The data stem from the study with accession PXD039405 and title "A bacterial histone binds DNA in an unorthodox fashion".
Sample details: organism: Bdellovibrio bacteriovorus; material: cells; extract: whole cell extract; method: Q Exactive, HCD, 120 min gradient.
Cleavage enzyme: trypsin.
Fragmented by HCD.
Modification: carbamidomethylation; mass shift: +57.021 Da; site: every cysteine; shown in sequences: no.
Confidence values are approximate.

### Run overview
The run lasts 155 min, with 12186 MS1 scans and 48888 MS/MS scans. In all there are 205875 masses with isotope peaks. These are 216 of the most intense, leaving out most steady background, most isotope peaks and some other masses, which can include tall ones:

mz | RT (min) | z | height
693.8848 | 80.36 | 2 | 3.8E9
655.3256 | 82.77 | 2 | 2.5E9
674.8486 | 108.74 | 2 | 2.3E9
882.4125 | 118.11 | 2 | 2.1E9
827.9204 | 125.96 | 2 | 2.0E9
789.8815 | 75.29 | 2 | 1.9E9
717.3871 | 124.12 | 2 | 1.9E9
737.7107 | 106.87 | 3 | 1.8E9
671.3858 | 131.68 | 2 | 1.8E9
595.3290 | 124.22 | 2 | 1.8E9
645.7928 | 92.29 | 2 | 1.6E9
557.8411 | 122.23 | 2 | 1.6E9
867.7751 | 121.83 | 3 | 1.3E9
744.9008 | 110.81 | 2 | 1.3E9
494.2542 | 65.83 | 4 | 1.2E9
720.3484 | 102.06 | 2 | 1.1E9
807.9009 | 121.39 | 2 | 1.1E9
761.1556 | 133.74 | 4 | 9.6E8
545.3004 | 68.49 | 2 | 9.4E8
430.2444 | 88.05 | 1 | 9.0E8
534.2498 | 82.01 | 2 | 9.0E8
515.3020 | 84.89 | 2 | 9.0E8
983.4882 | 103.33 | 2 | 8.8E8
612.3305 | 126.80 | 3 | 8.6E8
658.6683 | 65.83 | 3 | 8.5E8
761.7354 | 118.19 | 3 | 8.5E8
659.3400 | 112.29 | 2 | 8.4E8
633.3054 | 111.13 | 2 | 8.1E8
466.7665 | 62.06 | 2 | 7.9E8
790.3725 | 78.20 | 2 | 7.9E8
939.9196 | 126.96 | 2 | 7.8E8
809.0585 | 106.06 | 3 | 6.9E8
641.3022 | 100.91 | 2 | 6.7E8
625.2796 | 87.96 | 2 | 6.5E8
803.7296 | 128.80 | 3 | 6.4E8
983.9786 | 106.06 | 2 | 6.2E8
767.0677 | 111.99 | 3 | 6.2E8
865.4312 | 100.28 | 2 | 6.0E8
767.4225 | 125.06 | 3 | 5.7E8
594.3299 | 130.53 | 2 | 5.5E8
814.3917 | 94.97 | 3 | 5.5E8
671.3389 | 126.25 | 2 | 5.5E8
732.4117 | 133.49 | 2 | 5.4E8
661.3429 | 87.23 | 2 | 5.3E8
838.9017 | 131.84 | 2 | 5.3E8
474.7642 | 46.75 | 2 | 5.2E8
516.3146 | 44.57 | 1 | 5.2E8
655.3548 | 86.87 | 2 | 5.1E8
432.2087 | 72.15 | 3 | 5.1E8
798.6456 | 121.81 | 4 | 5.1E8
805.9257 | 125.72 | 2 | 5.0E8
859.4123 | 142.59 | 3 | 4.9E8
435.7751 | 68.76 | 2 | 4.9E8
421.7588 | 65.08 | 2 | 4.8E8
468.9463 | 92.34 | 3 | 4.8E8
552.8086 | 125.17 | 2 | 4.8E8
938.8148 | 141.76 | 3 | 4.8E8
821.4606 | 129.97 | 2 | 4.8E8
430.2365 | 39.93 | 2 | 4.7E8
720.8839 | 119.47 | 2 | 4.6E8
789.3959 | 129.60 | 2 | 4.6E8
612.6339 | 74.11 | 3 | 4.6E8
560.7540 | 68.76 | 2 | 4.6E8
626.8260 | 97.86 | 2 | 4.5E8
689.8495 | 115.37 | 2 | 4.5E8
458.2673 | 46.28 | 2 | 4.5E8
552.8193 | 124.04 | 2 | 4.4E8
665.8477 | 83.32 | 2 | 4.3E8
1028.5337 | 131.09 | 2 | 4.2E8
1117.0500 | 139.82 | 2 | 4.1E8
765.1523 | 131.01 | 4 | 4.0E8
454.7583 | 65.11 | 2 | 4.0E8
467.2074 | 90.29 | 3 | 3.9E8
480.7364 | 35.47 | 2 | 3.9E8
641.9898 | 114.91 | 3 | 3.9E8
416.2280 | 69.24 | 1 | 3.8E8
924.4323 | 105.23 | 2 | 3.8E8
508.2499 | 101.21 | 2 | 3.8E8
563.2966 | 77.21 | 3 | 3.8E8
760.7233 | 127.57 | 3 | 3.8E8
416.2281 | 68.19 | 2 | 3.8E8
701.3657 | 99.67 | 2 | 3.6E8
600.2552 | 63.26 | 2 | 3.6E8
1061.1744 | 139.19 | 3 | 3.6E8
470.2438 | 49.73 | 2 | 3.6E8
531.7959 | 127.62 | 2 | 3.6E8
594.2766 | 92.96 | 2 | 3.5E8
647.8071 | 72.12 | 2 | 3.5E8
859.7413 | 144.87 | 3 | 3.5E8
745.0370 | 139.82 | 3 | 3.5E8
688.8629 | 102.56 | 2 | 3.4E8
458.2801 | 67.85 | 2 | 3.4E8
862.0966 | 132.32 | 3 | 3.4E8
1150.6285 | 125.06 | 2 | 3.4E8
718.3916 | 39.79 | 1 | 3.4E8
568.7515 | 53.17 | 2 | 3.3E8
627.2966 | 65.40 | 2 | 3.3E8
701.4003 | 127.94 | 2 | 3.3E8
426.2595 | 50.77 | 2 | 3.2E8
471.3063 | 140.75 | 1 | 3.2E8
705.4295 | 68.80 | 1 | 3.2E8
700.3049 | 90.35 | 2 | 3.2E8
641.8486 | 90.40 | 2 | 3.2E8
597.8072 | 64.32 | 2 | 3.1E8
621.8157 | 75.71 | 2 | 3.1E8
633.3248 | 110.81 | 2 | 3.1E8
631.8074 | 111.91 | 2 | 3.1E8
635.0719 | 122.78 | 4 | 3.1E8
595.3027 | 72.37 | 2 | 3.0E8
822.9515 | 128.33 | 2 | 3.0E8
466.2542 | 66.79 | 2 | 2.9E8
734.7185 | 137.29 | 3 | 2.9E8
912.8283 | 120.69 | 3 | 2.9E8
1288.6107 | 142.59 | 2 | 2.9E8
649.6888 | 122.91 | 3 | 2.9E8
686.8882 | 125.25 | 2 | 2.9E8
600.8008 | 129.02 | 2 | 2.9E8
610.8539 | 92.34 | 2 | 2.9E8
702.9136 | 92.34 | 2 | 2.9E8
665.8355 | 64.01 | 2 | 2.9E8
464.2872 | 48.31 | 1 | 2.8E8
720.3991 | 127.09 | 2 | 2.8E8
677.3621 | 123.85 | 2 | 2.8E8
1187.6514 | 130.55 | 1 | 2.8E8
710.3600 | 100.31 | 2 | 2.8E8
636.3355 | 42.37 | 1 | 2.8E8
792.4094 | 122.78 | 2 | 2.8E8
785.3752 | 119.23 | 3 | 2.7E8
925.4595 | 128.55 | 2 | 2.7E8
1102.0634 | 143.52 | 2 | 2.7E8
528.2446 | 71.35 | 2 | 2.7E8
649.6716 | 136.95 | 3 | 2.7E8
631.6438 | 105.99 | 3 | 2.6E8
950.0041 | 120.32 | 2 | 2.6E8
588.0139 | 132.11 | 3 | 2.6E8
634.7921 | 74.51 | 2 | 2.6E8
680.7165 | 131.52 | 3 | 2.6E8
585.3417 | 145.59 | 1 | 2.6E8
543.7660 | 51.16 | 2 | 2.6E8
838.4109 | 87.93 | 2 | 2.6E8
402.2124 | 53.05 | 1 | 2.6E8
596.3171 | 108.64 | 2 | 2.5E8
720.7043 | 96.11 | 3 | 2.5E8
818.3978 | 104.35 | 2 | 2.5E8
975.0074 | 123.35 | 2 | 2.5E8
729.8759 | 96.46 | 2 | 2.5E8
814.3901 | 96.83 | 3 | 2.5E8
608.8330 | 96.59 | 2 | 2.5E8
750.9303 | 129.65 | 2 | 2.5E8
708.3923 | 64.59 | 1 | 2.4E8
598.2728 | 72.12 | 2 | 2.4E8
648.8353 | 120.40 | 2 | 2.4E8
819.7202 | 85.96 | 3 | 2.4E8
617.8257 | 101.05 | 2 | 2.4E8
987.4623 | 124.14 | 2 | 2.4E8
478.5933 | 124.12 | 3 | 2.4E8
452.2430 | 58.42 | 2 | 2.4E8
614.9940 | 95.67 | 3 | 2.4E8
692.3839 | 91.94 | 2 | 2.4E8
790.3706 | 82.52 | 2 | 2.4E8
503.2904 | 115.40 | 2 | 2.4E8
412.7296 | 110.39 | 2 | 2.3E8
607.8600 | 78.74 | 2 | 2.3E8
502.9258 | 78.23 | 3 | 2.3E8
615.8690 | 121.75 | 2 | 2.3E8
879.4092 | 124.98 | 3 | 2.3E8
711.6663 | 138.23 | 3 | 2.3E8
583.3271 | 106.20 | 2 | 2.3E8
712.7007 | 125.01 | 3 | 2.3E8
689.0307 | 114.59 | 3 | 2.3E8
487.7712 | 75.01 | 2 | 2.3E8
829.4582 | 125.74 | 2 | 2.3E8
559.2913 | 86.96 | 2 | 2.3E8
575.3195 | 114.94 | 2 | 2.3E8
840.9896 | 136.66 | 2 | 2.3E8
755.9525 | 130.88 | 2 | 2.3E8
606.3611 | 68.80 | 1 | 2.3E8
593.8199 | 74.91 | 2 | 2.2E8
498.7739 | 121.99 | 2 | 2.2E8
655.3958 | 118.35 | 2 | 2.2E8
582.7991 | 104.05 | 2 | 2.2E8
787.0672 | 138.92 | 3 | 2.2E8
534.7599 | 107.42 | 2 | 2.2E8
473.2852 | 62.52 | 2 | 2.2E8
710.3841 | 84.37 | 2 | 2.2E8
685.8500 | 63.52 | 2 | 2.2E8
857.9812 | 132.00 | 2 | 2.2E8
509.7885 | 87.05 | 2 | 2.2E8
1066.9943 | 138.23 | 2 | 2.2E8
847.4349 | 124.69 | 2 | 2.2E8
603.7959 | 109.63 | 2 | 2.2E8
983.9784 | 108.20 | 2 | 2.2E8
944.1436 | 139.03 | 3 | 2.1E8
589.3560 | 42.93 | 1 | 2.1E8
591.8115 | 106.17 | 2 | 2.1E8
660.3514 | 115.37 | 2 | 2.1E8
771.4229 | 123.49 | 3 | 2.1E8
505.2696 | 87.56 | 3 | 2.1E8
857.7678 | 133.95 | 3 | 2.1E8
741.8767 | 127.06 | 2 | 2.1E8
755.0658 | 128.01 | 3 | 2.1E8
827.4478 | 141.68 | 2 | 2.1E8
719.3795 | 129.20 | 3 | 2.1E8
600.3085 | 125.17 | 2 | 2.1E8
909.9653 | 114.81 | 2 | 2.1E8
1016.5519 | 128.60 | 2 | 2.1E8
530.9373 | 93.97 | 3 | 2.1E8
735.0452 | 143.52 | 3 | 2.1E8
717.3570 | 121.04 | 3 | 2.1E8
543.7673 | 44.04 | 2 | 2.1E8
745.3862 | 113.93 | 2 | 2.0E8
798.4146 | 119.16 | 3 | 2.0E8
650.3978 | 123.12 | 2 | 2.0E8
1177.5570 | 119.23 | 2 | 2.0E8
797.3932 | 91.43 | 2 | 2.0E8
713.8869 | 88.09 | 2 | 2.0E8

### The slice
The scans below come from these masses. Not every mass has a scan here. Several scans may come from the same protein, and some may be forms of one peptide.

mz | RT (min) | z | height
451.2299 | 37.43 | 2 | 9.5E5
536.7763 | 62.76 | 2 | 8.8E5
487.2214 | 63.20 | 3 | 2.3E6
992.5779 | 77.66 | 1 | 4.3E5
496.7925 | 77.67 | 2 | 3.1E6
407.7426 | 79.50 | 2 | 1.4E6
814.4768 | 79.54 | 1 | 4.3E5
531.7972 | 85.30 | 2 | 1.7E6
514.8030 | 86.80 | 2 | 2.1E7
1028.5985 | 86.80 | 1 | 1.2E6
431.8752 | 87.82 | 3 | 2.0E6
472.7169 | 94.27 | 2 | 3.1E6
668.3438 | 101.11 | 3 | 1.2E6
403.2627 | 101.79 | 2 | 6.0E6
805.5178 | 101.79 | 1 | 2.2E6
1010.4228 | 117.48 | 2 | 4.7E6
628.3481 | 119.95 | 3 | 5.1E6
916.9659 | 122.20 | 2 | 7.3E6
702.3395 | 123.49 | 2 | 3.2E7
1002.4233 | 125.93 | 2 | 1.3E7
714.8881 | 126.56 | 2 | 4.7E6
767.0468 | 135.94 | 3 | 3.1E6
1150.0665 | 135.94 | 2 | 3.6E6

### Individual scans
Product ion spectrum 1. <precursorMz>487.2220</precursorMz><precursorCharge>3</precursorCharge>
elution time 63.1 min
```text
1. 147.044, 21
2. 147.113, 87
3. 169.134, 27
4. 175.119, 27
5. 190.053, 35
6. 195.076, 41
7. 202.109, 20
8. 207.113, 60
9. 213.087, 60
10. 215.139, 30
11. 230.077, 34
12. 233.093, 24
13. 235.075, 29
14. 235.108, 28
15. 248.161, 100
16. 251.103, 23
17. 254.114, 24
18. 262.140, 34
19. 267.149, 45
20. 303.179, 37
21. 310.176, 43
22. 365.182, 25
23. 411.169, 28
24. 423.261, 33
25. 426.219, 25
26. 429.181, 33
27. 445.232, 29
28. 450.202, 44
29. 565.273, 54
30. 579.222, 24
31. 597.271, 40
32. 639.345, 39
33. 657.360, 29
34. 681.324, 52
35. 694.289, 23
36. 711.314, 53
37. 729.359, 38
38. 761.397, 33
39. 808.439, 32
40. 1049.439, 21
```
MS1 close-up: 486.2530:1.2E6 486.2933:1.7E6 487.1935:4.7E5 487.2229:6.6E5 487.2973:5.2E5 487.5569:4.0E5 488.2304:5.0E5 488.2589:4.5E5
Labelled peaks: 147.11 [y1]; 248.16 [y2]; 251.10 [a2]
Possible peptides:
1. YDNLQHYYDTK (confidence 60%)
2. other (confidence 40%)

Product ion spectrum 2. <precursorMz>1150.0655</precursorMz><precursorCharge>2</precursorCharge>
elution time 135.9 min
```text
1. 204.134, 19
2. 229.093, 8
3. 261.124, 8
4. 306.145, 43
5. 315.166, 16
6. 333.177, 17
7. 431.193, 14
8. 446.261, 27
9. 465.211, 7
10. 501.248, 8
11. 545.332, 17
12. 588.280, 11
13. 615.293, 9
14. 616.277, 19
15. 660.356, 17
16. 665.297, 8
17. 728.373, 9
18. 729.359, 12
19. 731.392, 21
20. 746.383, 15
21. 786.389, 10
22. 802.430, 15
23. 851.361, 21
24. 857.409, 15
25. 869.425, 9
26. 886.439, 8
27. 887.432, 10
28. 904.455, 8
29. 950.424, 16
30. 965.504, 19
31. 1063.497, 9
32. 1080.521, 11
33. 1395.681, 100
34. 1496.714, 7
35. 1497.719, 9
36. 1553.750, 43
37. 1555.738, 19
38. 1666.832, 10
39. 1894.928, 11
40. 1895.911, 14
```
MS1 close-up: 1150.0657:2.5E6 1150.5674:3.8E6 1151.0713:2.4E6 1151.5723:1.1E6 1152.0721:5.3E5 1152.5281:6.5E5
Labelled peaks: 204.13 [y2]; 333.18 [y3]; 446.26 [y4]; 545.33 [y5]; 660.36 [y6]; 731.39 [y7]; 802.43 [y8]; 1080.52 [y10]; 1395.68 [y13]; 1496.71 [y14]; 1553.75 [y15]; 1666.83 [y16]; 1894.93 [y19]; 306.15 [b3]; 746.38 [b8]; 904.46 [b10]; 315.17 [y3-18]; 1063.50 [y10-17]; 501.25 [b6-18]; 615.29 [b7-18]; 616.28 [b7-17]; 728.37 [b8-18]; 729.36 [b8-17]; 886.44 [b10-18]; 887.43 [b10-17]; 229.09 [internal GGN]; 431.19 [internal PFAD]; 665.30 [internal PFADYA]; 1497.72 [y14 isotope]
Possible peptides:
1. TGFVGGNLGTPFADYAADVIEGK (confidence 70%)
2. TGFVGGNLGTPFADYAADVLEGK (confidence 25%)

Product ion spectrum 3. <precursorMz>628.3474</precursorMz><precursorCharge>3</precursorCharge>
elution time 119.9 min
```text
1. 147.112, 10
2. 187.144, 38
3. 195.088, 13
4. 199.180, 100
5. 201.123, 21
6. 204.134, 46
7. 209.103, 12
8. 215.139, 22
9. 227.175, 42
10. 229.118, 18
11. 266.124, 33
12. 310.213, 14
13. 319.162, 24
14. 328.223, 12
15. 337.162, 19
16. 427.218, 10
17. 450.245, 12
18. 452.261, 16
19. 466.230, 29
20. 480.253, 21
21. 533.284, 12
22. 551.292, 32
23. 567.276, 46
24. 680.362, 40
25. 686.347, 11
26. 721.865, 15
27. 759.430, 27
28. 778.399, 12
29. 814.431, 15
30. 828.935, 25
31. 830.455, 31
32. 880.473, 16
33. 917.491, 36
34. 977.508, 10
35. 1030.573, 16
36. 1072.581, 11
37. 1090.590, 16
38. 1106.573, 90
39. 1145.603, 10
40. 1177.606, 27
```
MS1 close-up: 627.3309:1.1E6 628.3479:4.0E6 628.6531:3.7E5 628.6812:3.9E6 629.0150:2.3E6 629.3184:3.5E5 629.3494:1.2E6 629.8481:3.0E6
Labelled peaks: 147.11 [y1]; 204.13 [y2]; 319.16 [y3]; 466.23 [y4]; 567.28 [y5]; 680.36 [y6]; 880.47 [y8]; 1106.57 [y10]; 1177.61 [y11]; 686.35 [y13^2]; 721.87 [y14^2]; 828.94 [y16^2]; 227.18 [b2]; 328.22 [b3]; 1090.59 [b11]; 310.21 [b3-18]; 1072.58 [b11-18]; 199.18 [a2]; 187.14 [internal LT-28]; 195.09 [internal GH]; 201.12 [internal SI]; 209.10 [internal HA]; 215.14 [internal LT]; 266.12 [internal AGH]; 337.16 [internal AGHA]; 427.22 [internal PESI]
Possible peptides:
1. LLTLAGHAPESILTFDGK (confidence 99%)

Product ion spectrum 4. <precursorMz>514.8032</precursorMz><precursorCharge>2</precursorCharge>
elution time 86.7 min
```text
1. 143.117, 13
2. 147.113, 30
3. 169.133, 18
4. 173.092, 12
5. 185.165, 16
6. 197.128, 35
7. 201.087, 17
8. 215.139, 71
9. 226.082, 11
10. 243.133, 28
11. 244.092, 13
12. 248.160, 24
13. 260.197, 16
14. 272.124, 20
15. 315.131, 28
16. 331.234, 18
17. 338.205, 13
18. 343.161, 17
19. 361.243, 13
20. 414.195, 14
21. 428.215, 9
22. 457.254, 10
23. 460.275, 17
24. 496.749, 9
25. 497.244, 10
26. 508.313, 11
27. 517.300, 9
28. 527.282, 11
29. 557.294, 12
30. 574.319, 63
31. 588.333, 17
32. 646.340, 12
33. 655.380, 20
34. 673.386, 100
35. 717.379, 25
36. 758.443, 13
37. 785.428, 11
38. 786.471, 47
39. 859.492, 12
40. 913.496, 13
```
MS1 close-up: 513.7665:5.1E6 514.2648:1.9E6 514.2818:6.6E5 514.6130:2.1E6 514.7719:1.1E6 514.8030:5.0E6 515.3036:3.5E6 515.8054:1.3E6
Labelled peaks: 147.11 [y1]; 260.20 [y2]; 331.23 [y3]; 460.28 [y4]; 574.32 [y5]; 673.39 [y6]; 786.47 [y7]; 243.13 [b2]; 557.29 [y5-17]; 655.38 [y6-18]; 338.21 [b3-18]; 215.14 [a2]; 201.09 [internal EA]; 226.08 [internal NE-18]; 244.09 [internal NE]; 315.13 [internal NEA]; 343.16 [internal VNE]; 414.20 [internal VNEA]; 428.22 [internal NEAL]
Possible peptides:
1. ELIVNEALK (confidence 99%)
Likely co-fragmented peptide: TAIAEAAPVAEAEAVK [z=3] - 173.09 [b2]; 517.30 [y5]; 646.34 [y6]; 717.38 [y7]; 913.50 [y9]

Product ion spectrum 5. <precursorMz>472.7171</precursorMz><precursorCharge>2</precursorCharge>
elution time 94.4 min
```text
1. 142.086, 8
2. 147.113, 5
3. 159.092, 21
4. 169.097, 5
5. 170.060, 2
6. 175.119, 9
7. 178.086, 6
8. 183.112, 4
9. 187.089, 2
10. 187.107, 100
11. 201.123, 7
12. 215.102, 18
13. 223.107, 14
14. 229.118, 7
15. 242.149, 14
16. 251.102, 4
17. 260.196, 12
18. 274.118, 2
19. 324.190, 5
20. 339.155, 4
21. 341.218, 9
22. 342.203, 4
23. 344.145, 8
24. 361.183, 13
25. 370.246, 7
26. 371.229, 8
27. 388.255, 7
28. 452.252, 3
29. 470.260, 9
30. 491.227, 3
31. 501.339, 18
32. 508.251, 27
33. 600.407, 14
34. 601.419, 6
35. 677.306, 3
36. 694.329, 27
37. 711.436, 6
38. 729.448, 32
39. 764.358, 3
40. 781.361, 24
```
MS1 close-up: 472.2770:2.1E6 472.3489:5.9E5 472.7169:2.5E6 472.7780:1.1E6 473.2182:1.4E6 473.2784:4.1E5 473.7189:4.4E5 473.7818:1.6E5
Labelled peaks: 175.12 [y1]; 361.18 [y3]; 508.25 [y4]; 694.33 [y5]; 781.36 [y6]; 251.10 [b2]; 491.23 [y4-17]; 677.31 [y5-17]; 339.16 [y5-17^2]; 223.11 [a2]; 159.09 [imm W]
Possible peptides:
1. YSWFGER (confidence 99%)
Likely co-fragmented peptide: DVEVLQIK [z=2] - 147.11 [y1]; 215.10 [b2]; 260.20 [y2]; 344.15 [b3]; 388.26 [y3]; 501.34 [y4]; 600.41 [y5]; 729.45 [y6]

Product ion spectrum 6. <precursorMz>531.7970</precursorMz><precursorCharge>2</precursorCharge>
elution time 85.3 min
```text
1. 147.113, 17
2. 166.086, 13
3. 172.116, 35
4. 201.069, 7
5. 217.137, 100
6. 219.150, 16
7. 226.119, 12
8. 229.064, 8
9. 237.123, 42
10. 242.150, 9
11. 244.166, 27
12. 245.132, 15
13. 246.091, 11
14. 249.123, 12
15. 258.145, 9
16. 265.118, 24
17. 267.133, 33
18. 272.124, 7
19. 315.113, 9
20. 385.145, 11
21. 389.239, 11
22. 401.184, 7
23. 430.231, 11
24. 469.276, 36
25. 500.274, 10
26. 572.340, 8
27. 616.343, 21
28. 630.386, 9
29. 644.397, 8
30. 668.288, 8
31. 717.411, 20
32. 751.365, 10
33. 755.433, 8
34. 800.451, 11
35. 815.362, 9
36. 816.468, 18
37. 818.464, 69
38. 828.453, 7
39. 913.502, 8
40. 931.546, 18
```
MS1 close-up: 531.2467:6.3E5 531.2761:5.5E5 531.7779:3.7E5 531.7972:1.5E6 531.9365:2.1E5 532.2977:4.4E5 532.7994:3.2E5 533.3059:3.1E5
Labelled peaks: 147.11 [y1]; 389.24 [y3]; 630.39 [y5]; 717.41 [y6]; 818.46 [y7]; 931.55 [y8]; 245.13 [b2]; 258.15 [y2-18]; 500.27 [y4-17]; 800.45 [y7-18]; 217.14 [a2]; 242.15 [internal LQ]; 430.23 [internal TSLQ]
Possible peptides:
1. MLTSLQLEK (confidence 99%)

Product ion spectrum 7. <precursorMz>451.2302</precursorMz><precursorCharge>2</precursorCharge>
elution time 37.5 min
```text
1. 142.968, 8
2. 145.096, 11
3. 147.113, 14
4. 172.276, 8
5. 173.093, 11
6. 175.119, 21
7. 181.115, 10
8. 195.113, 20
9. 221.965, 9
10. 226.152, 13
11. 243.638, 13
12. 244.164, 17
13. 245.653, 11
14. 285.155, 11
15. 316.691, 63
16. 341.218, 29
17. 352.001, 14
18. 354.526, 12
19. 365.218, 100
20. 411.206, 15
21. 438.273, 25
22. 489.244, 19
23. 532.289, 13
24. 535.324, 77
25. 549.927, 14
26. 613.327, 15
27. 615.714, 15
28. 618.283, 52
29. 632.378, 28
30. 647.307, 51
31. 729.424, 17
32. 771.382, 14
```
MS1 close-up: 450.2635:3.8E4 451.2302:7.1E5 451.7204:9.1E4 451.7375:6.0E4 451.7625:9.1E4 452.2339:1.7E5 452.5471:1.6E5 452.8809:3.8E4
Labelled peaks: none
Possible peptides: none found

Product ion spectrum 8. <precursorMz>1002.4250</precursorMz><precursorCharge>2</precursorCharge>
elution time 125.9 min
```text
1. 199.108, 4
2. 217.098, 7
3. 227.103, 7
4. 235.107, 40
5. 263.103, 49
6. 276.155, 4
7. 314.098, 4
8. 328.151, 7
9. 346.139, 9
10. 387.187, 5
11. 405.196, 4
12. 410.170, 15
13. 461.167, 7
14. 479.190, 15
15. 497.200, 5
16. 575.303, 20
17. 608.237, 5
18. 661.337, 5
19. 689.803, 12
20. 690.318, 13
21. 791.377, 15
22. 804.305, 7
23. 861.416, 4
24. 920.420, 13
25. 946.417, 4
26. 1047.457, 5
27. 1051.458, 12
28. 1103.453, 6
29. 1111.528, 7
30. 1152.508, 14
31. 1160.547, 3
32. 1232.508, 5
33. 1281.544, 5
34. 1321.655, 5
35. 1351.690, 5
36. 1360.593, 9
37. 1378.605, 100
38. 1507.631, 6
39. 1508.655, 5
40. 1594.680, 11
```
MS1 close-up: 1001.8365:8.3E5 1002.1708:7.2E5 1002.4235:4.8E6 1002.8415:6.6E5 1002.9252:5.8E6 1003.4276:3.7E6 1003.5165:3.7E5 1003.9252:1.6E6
Labelled peaks: 276.16 [y2]; 405.20 [y3]; 575.30 [y5]; 791.38 [y7]; 920.42 [y8]; 1051.46 [y9]; 1152.51 [y10]; 1281.54 [y11]; 1378.61 [y12]; 689.80 [y12^2]; 1507.63 [y13]; 1594.68 [y14]; 263.10 [b2]; 410.17 [b3]; 497.20 [b4]; 387.19 [y3-18]; 1360.59 [y12-18]; 479.19 [b4-18]; 608.24 [b5-18]; 235.11 [a2]; 199.11 [internal EP-28]; 227.10 [internal EP]; 328.15 [internal PET]
Possible peptides:
1. DFFSEPETMETDGLEEK (confidence 99%)

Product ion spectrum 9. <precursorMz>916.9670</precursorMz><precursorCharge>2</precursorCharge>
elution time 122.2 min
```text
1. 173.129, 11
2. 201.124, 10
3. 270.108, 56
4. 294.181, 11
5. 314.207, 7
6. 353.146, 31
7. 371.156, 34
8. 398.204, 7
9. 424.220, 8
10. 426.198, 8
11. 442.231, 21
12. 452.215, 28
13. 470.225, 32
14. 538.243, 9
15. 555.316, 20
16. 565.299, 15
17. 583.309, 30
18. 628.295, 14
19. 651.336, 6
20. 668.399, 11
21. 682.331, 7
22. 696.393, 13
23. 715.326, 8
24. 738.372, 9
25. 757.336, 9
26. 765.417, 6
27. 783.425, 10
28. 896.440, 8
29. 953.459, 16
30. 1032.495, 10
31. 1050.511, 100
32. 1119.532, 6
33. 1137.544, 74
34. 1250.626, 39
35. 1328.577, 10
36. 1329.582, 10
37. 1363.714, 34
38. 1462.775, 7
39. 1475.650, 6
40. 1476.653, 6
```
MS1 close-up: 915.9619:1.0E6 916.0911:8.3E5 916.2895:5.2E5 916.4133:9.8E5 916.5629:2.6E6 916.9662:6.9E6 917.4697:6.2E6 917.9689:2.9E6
Labelled peaks: 294.18 [y2]; 651.34 [y5]; 738.37 [y6]; 896.44 [y8]; 953.46 [y9]; 1050.51 [y10]; 1137.54 [y11]; 1250.63 [y12]; 1363.71 [y13]; 1462.78 [y14]; 270.11 [b3]; 371.16 [b4]; 470.23 [b5]; 583.31 [b6]; 696.39 [b7]; 783.43 [b8]; 1032.50 [y10-18]; 1119.53 [y11-18]; 353.15 [b4-18]; 452.22 [b5-18]; 565.30 [b6-18]; 765.42 [b8-18]; 442.23 [a5]; 555.32 [a6]; 668.40 [a7]; 173.13 [internal TV-28]; 201.12 [internal TV]; 314.21 [internal TVL]
Possible peptides:
1. PGDTVLLSPGGTSLDEFK (confidence 99%)

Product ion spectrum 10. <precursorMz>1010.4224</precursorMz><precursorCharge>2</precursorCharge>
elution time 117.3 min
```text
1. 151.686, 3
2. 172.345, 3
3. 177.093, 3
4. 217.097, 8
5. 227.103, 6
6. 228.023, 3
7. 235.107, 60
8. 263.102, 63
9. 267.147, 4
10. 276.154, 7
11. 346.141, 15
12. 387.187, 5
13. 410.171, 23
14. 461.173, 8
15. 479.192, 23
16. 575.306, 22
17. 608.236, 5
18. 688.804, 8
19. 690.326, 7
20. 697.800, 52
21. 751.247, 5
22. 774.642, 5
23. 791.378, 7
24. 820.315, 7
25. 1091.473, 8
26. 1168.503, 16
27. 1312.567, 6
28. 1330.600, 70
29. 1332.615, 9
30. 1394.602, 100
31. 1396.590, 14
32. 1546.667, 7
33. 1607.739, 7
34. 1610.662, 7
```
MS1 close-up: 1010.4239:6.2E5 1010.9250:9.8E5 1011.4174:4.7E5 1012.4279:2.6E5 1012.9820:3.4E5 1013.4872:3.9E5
Relative to scan 8, this peptide measures about 15.99 Da heavier. Recurring here: scan 8's b2, b3, y2, y5 and y7. Moved by the same mass, divided by the ion's charge: that scan's y10 to 1168.50, y12 to 1394.60, y12^2 to 697.80, y14 to 1610.66.
Labelled peaks: 276.15 [y2]; 575.31 [y5]; 690.33 [y6]; 791.38 [y7]; 1168.50 [y10]; 1394.60 [y12]; 697.80 [y12^2]; 1610.66 [y14]; 263.10 [b2]; 410.17 [b3]; 387.19 [y3-18]; 1330.60 [y12-64]; 688.80 [y12-18^2]; 1546.67 [y14-64]; 479.19 [b4-18]; 608.24 [b5-18]; 235.11 [a2]; 227.10 [internal EP]
Possible peptides:
1. DFFSEPETM(ox)ETDGLEEK (confidence 99%)

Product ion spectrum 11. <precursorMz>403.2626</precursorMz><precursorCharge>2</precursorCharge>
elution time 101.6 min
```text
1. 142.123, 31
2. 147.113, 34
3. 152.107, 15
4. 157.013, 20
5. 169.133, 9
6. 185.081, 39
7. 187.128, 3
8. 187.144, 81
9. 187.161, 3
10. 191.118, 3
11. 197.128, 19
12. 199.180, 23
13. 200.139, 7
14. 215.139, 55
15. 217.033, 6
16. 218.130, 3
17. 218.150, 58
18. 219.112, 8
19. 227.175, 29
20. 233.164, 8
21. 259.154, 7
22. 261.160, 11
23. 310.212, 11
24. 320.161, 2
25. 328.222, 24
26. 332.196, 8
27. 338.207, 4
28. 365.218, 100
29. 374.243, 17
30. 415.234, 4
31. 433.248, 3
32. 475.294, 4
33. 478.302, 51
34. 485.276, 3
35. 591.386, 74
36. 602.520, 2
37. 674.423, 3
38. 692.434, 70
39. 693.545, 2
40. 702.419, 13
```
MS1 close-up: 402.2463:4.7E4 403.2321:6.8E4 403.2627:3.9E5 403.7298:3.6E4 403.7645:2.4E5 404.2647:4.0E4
Labelled peaks: 147.11 [y1]; 218.15 [y2]; 365.22 [y3]; 478.30 [y4]; 591.39 [y5]; 692.43 [y6]; 215.14 [b2]; 328.22 [b3]; 200.14 [y2-18]; 674.42 [y6-18]; 338.21 [y6-17^2]; 197.13 [b2-18]; 310.21 [b3-18]; 187.14 [a2]; 191.12 [internal FA-28]; 199.18 [internal LI-28]; 219.11 [internal FA]; 227.18 [internal LI]; 233.16 [internal IF-28]; 261.16 [internal IF]; 332.20 [internal IFA]; 374.24 [internal LIF]; 475.29 [internal TLIF]
Possible peptides:
1. LTLIFAK (confidence 99%)

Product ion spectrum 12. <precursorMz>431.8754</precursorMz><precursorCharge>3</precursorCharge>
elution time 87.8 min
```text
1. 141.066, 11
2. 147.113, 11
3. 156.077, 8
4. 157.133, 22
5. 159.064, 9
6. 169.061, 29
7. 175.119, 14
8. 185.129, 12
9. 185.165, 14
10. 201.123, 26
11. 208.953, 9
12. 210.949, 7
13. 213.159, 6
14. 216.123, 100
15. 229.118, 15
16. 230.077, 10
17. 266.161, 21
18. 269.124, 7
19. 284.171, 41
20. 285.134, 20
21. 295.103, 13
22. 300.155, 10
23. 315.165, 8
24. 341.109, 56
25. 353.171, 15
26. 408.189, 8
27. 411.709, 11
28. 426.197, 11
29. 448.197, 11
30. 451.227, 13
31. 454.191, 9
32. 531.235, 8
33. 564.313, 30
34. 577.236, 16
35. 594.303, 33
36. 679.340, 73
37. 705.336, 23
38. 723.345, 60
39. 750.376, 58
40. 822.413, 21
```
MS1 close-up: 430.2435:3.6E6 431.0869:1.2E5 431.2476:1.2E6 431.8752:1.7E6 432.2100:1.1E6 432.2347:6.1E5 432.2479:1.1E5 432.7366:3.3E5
Labelled peaks: 147.11 [y1]; 284.17 [y2]; 216.12 [y3^2]; 594.30 [y4]; 723.35 [y5]; 822.41 [y6]; 411.71 [y6^2]; 266.16 [y2-18]; 705.34 [y5-18]; 353.17 [y5-18^2]; 169.06 [b2-18]; 341.11 [b4-18]; 454.19 [b5-18]; 426.20 [parent-17^3]; 185.17 [internal LV-28]; 201.12 [internal DL-28]; 213.16 [internal LV]; 229.12 [internal DL]; 230.08 [internal GGD]; 285.13 [internal FH]; 448.20 [internal YFH]; 577.24 [internal EYFH]
Possible peptides:
1. EGGDLVEYFHK (confidence 99%)
Likely co-fragmented peptide: IADLFER [z=2] - 175.12 [y1]; 185.13 [b2]; 300.16 [b3]; 451.23 [y3]; 564.31 [y4]; 679.34 [y5]; 750.38 [y6]

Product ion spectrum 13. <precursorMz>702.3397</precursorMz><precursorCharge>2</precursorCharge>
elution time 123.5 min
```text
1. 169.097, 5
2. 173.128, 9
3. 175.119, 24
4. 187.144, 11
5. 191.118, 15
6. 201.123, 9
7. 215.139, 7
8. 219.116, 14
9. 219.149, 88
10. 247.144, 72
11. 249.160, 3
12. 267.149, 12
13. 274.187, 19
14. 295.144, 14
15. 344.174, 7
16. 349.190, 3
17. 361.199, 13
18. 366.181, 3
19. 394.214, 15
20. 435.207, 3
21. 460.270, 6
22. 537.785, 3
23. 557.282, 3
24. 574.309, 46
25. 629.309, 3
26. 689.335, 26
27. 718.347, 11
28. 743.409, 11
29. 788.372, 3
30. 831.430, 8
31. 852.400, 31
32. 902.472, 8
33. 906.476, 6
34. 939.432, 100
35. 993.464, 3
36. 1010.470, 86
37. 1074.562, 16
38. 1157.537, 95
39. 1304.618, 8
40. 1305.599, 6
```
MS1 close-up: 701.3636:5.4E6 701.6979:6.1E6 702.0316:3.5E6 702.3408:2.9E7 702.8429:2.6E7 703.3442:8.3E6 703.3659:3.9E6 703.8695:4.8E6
Labelled peaks: 175.12 [y1]; 361.20 [y2]; 460.27 [y3]; 574.31 [y4]; 689.34 [y5]; 852.40 [y6]; 939.43 [y7]; 1010.47 [y8]; 1157.54 [y9]; 1304.62 [y10]; 247.14 [b2]; 394.21 [b3]; 344.17 [y2-17]; 557.28 [y4-17]; 219.15 [a2]; 267.15 [internal FF-28]; 295.14 [internal FF]; 366.18 [internal FFA]
Possible peptides:
1. VFFASYDNVWR (confidence 99%)

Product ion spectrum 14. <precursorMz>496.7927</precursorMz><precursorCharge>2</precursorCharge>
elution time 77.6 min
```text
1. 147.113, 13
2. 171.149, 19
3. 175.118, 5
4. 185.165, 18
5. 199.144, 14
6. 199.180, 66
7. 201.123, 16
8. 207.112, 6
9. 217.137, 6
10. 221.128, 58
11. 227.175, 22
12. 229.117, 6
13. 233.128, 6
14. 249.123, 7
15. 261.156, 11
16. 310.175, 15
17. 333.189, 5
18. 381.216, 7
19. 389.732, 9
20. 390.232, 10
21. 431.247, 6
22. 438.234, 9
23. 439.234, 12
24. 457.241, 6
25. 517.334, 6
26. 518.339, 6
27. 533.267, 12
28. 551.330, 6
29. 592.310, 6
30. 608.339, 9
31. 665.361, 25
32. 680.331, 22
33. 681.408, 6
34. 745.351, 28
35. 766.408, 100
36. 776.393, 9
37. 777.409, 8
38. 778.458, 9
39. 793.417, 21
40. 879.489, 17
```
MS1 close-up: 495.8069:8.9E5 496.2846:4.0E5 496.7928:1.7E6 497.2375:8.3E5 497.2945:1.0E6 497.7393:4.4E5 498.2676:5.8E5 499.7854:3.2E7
Labelled peaks: 147.11 [y1]; 310.18 [y2]; 381.22 [y3]; 438.23 [y4]; 608.34 [y6]; 665.36 [y7]; 766.41 [y8]; 879.49 [y9]; 227.18 [b2]; 431.25 [y9-18^2]; 199.18 [a2]
Possible peptides:
1. ILTGLGGAYK (confidence 99%)

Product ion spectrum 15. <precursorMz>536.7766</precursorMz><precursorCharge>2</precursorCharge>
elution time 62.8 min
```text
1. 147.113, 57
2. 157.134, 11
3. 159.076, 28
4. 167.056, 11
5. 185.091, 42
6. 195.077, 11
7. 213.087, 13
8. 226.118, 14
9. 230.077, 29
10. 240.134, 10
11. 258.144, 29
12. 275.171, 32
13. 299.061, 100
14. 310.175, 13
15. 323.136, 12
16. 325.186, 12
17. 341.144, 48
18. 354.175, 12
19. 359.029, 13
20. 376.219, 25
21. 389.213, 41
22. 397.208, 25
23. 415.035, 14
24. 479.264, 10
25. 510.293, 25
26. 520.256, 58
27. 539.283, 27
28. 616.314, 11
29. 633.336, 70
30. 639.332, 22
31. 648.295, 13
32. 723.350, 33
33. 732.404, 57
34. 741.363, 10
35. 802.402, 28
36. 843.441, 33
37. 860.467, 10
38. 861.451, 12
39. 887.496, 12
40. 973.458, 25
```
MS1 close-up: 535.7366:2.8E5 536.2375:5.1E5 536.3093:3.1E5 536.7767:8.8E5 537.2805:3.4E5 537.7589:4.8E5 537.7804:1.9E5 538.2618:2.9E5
Labelled peaks: 147.11 [y1]; 275.17 [y2]; 389.21 [y3]; 520.26 [y4]; 633.34 [y5]; 732.40 [y6]; 860.47 [y7]; 479.26 [y8^2]; 213.09 [b2]; 341.14 [b3]; 258.14 [y2-17]; 616.31 [y5-17]; 843.44 [y7-17]; 195.08 [b2-18]; 323.14 [b3-18]; 185.09 [a2]; 226.12 [internal PQ]; 325.19 [internal PQV]
Possible peptides:
1. DPQVLMNQK (confidence 99%)

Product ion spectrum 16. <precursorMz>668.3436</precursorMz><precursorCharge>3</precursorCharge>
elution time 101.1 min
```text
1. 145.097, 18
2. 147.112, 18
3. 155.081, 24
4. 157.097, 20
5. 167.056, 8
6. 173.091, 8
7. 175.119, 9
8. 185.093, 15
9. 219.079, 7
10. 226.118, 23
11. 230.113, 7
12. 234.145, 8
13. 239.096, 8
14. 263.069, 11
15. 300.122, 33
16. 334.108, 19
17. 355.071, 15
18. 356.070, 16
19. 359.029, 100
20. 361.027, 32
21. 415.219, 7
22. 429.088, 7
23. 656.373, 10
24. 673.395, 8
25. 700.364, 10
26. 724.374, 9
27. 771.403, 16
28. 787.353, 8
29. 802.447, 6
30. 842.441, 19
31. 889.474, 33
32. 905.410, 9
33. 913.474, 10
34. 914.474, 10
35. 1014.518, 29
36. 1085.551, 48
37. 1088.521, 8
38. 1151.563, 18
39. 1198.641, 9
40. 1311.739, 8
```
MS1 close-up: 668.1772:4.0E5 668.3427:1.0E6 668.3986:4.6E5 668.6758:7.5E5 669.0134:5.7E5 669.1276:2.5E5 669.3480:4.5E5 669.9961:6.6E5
Labelled peaks: 147.11 [y1]; 234.15 [y2]; 700.36 [y6]; 771.40 [y7]; 842.44 [y8]; 913.47 [y9]; 1014.52 [y10]; 1085.55 [y11]; 1198.64 [y12]; 1311.74 [y13]; 656.37 [y13^2]; 173.09 [b2]; 155.08 [b2-18]; 226.12 [b3-18]; 787.35 [b8-18]; 145.10 [a2]; 334.11 [internal AM(ox)D]; 415.22 [internal DSVL]; 914.47 [y9 isotope]
Possible peptides:
1. ATAM(ox)DSVLIATAAAHDTLSK (confidence 99%)

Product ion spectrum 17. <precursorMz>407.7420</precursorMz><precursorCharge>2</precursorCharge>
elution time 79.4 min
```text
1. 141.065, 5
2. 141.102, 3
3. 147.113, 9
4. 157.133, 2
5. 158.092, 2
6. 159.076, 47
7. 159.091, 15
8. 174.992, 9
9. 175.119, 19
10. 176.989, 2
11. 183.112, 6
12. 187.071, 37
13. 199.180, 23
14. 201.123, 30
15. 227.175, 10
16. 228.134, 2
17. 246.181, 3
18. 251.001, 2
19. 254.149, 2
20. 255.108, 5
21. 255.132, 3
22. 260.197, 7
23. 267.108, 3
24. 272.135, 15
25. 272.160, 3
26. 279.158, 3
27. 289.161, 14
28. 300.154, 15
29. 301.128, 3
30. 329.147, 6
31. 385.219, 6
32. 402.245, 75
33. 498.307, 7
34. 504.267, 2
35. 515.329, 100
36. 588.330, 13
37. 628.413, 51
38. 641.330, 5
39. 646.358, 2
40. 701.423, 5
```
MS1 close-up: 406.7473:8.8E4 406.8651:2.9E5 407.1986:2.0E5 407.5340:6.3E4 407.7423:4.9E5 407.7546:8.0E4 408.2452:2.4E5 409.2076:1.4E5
Labelled peaks: 175.12 [y1]; 289.16 [y2]; 402.25 [y3]; 515.33 [y4]; 628.41 [y5]; 187.07 [b2]; 300.15 [b3]; 158.09 [y1-17]; 272.14 [y2-17]; 385.22 [y3-17]; 498.31 [y4-17]; 159.08 [a2]; 272.16 [a3]; 199.18 [internal LL-28]; 227.18 [internal LL]; 228.13 [internal LN]
Possible peptides:
1. DALLLNR (confidence 99%)

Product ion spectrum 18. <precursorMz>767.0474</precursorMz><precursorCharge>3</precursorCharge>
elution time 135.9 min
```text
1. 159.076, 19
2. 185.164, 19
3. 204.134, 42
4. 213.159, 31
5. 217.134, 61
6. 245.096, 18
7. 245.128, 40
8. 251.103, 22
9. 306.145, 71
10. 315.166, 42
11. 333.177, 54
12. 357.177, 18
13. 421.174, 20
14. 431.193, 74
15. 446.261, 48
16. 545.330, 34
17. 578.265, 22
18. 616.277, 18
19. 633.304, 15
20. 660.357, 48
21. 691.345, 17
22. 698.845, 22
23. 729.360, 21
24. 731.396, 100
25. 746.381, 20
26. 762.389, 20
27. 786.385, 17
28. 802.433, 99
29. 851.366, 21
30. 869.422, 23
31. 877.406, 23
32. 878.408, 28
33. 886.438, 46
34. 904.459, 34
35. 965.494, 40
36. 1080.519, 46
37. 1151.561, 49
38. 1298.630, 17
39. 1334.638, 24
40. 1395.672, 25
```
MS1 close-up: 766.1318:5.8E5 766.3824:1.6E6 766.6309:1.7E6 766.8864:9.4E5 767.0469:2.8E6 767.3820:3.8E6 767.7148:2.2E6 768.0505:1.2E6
Labelled peaks: 204.13 [y2]; 333.18 [y3]; 446.26 [y4]; 545.33 [y5]; 660.36 [y6]; 731.40 [y7]; 802.43 [y8]; 965.49 [y9]; 1080.52 [y10]; 1151.56 [y11]; 1298.63 [y12]; 1395.67 [y13]; 159.08 [b2]; 306.15 [b3]; 633.30 [b7]; 746.38 [b8]; 904.46 [b10]; 1334.64 [b14]; 315.17 [y3-18]; 616.28 [b7-17]; 729.36 [b8-17]; 786.39 [b9-17]; 886.44 [b10-18]; 185.16 [internal VI-28]; 213.16 [internal VI]; 217.13 [internal PF-28]; 245.13 [internal PF]; 357.18 [internal AADV]; 421.17 [internal ADYA]; 431.19 [internal PFAD]
Possible peptides:
1. TGFVGGNLGTPFADYAADVIEGK (confidence 70%)
2. TGFVGGNLGTPFADYAADVLEGK (confidence 25%)

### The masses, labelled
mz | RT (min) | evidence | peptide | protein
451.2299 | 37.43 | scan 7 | unassigned | -
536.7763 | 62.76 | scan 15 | DPQVLMNQK | murD
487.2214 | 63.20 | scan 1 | YDNLQHYYDTK (uncertain) | murD, if the peptide is right
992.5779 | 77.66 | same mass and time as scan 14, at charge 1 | ILTGLGGAYK | yuxK
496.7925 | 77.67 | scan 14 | ILTGLGGAYK | yuxK
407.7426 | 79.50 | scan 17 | DALLLNR | murD
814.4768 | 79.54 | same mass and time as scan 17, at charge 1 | DALLLNR | murD
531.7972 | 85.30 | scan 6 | MLTSLQLEK | murD
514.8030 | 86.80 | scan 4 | ELIVNEALK | Lipoprotein (Q6MJT4)
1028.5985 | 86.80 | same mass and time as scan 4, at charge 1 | ELIVNEALK | Lipoprotein (Q6MJT4)
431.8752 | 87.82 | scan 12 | EGGDLVEYFHK | murD
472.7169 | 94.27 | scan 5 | YSWFGER | yuxK
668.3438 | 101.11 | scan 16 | ATAM(ox)DSVLIATAAAHDTLSK | murD
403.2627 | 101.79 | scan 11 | LTLIFAK | Lipoprotein (Q6MJT4)
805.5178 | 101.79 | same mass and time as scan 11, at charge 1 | LTLIFAK | Lipoprotein (Q6MJT4)
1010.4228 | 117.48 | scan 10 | DFFSEPETM(ox)ETDGLEEK | Lipoprotein (Q6MJT4)
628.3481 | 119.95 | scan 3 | LLTLAGHAPESILTFDGK | murD
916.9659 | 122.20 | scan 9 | PGDTVLLSPGGTSLDEFK | murD
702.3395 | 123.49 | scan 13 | VFFASYDNVWR | Lipoprotein (Q6MJT4)
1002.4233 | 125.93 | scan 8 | DFFSEPETMETDGLEEK | Lipoprotein (Q6MJT4)
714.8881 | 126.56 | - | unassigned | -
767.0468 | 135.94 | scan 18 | TGFVGGNLGTPFADYAADVIEGK (I or L uncertain) | murD
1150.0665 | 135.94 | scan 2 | TGFVGGNLGTPFADYAADVIEGK (I or L uncertain) | murD

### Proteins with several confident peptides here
- Scans 2, 3, 6, 9, 12, 15, 16, 17 and 18: 8 peptides of MurD protein (murD, Q6MRM3). These scans cover residues 11-28, 36-44, 113-135, 194-211, 227-235, 294-313 and 381-398 of its 418 residues. Scan 1 may belong here too.
- Scans 4, 8, 10, 11 and 13: 4 peptides of Lipoprotein (Bd2684, Q6MJT4). These scans cover residues 48-58, 106-112, 134-150 and 159-167 of its 171 residues.
- Scans 5 and 14: 2 peptides of Thiol-disulfide oxidoreductase (yuxK, Q6ML07). These scans cover residues 80-89 and 114-120 of its 136 residues.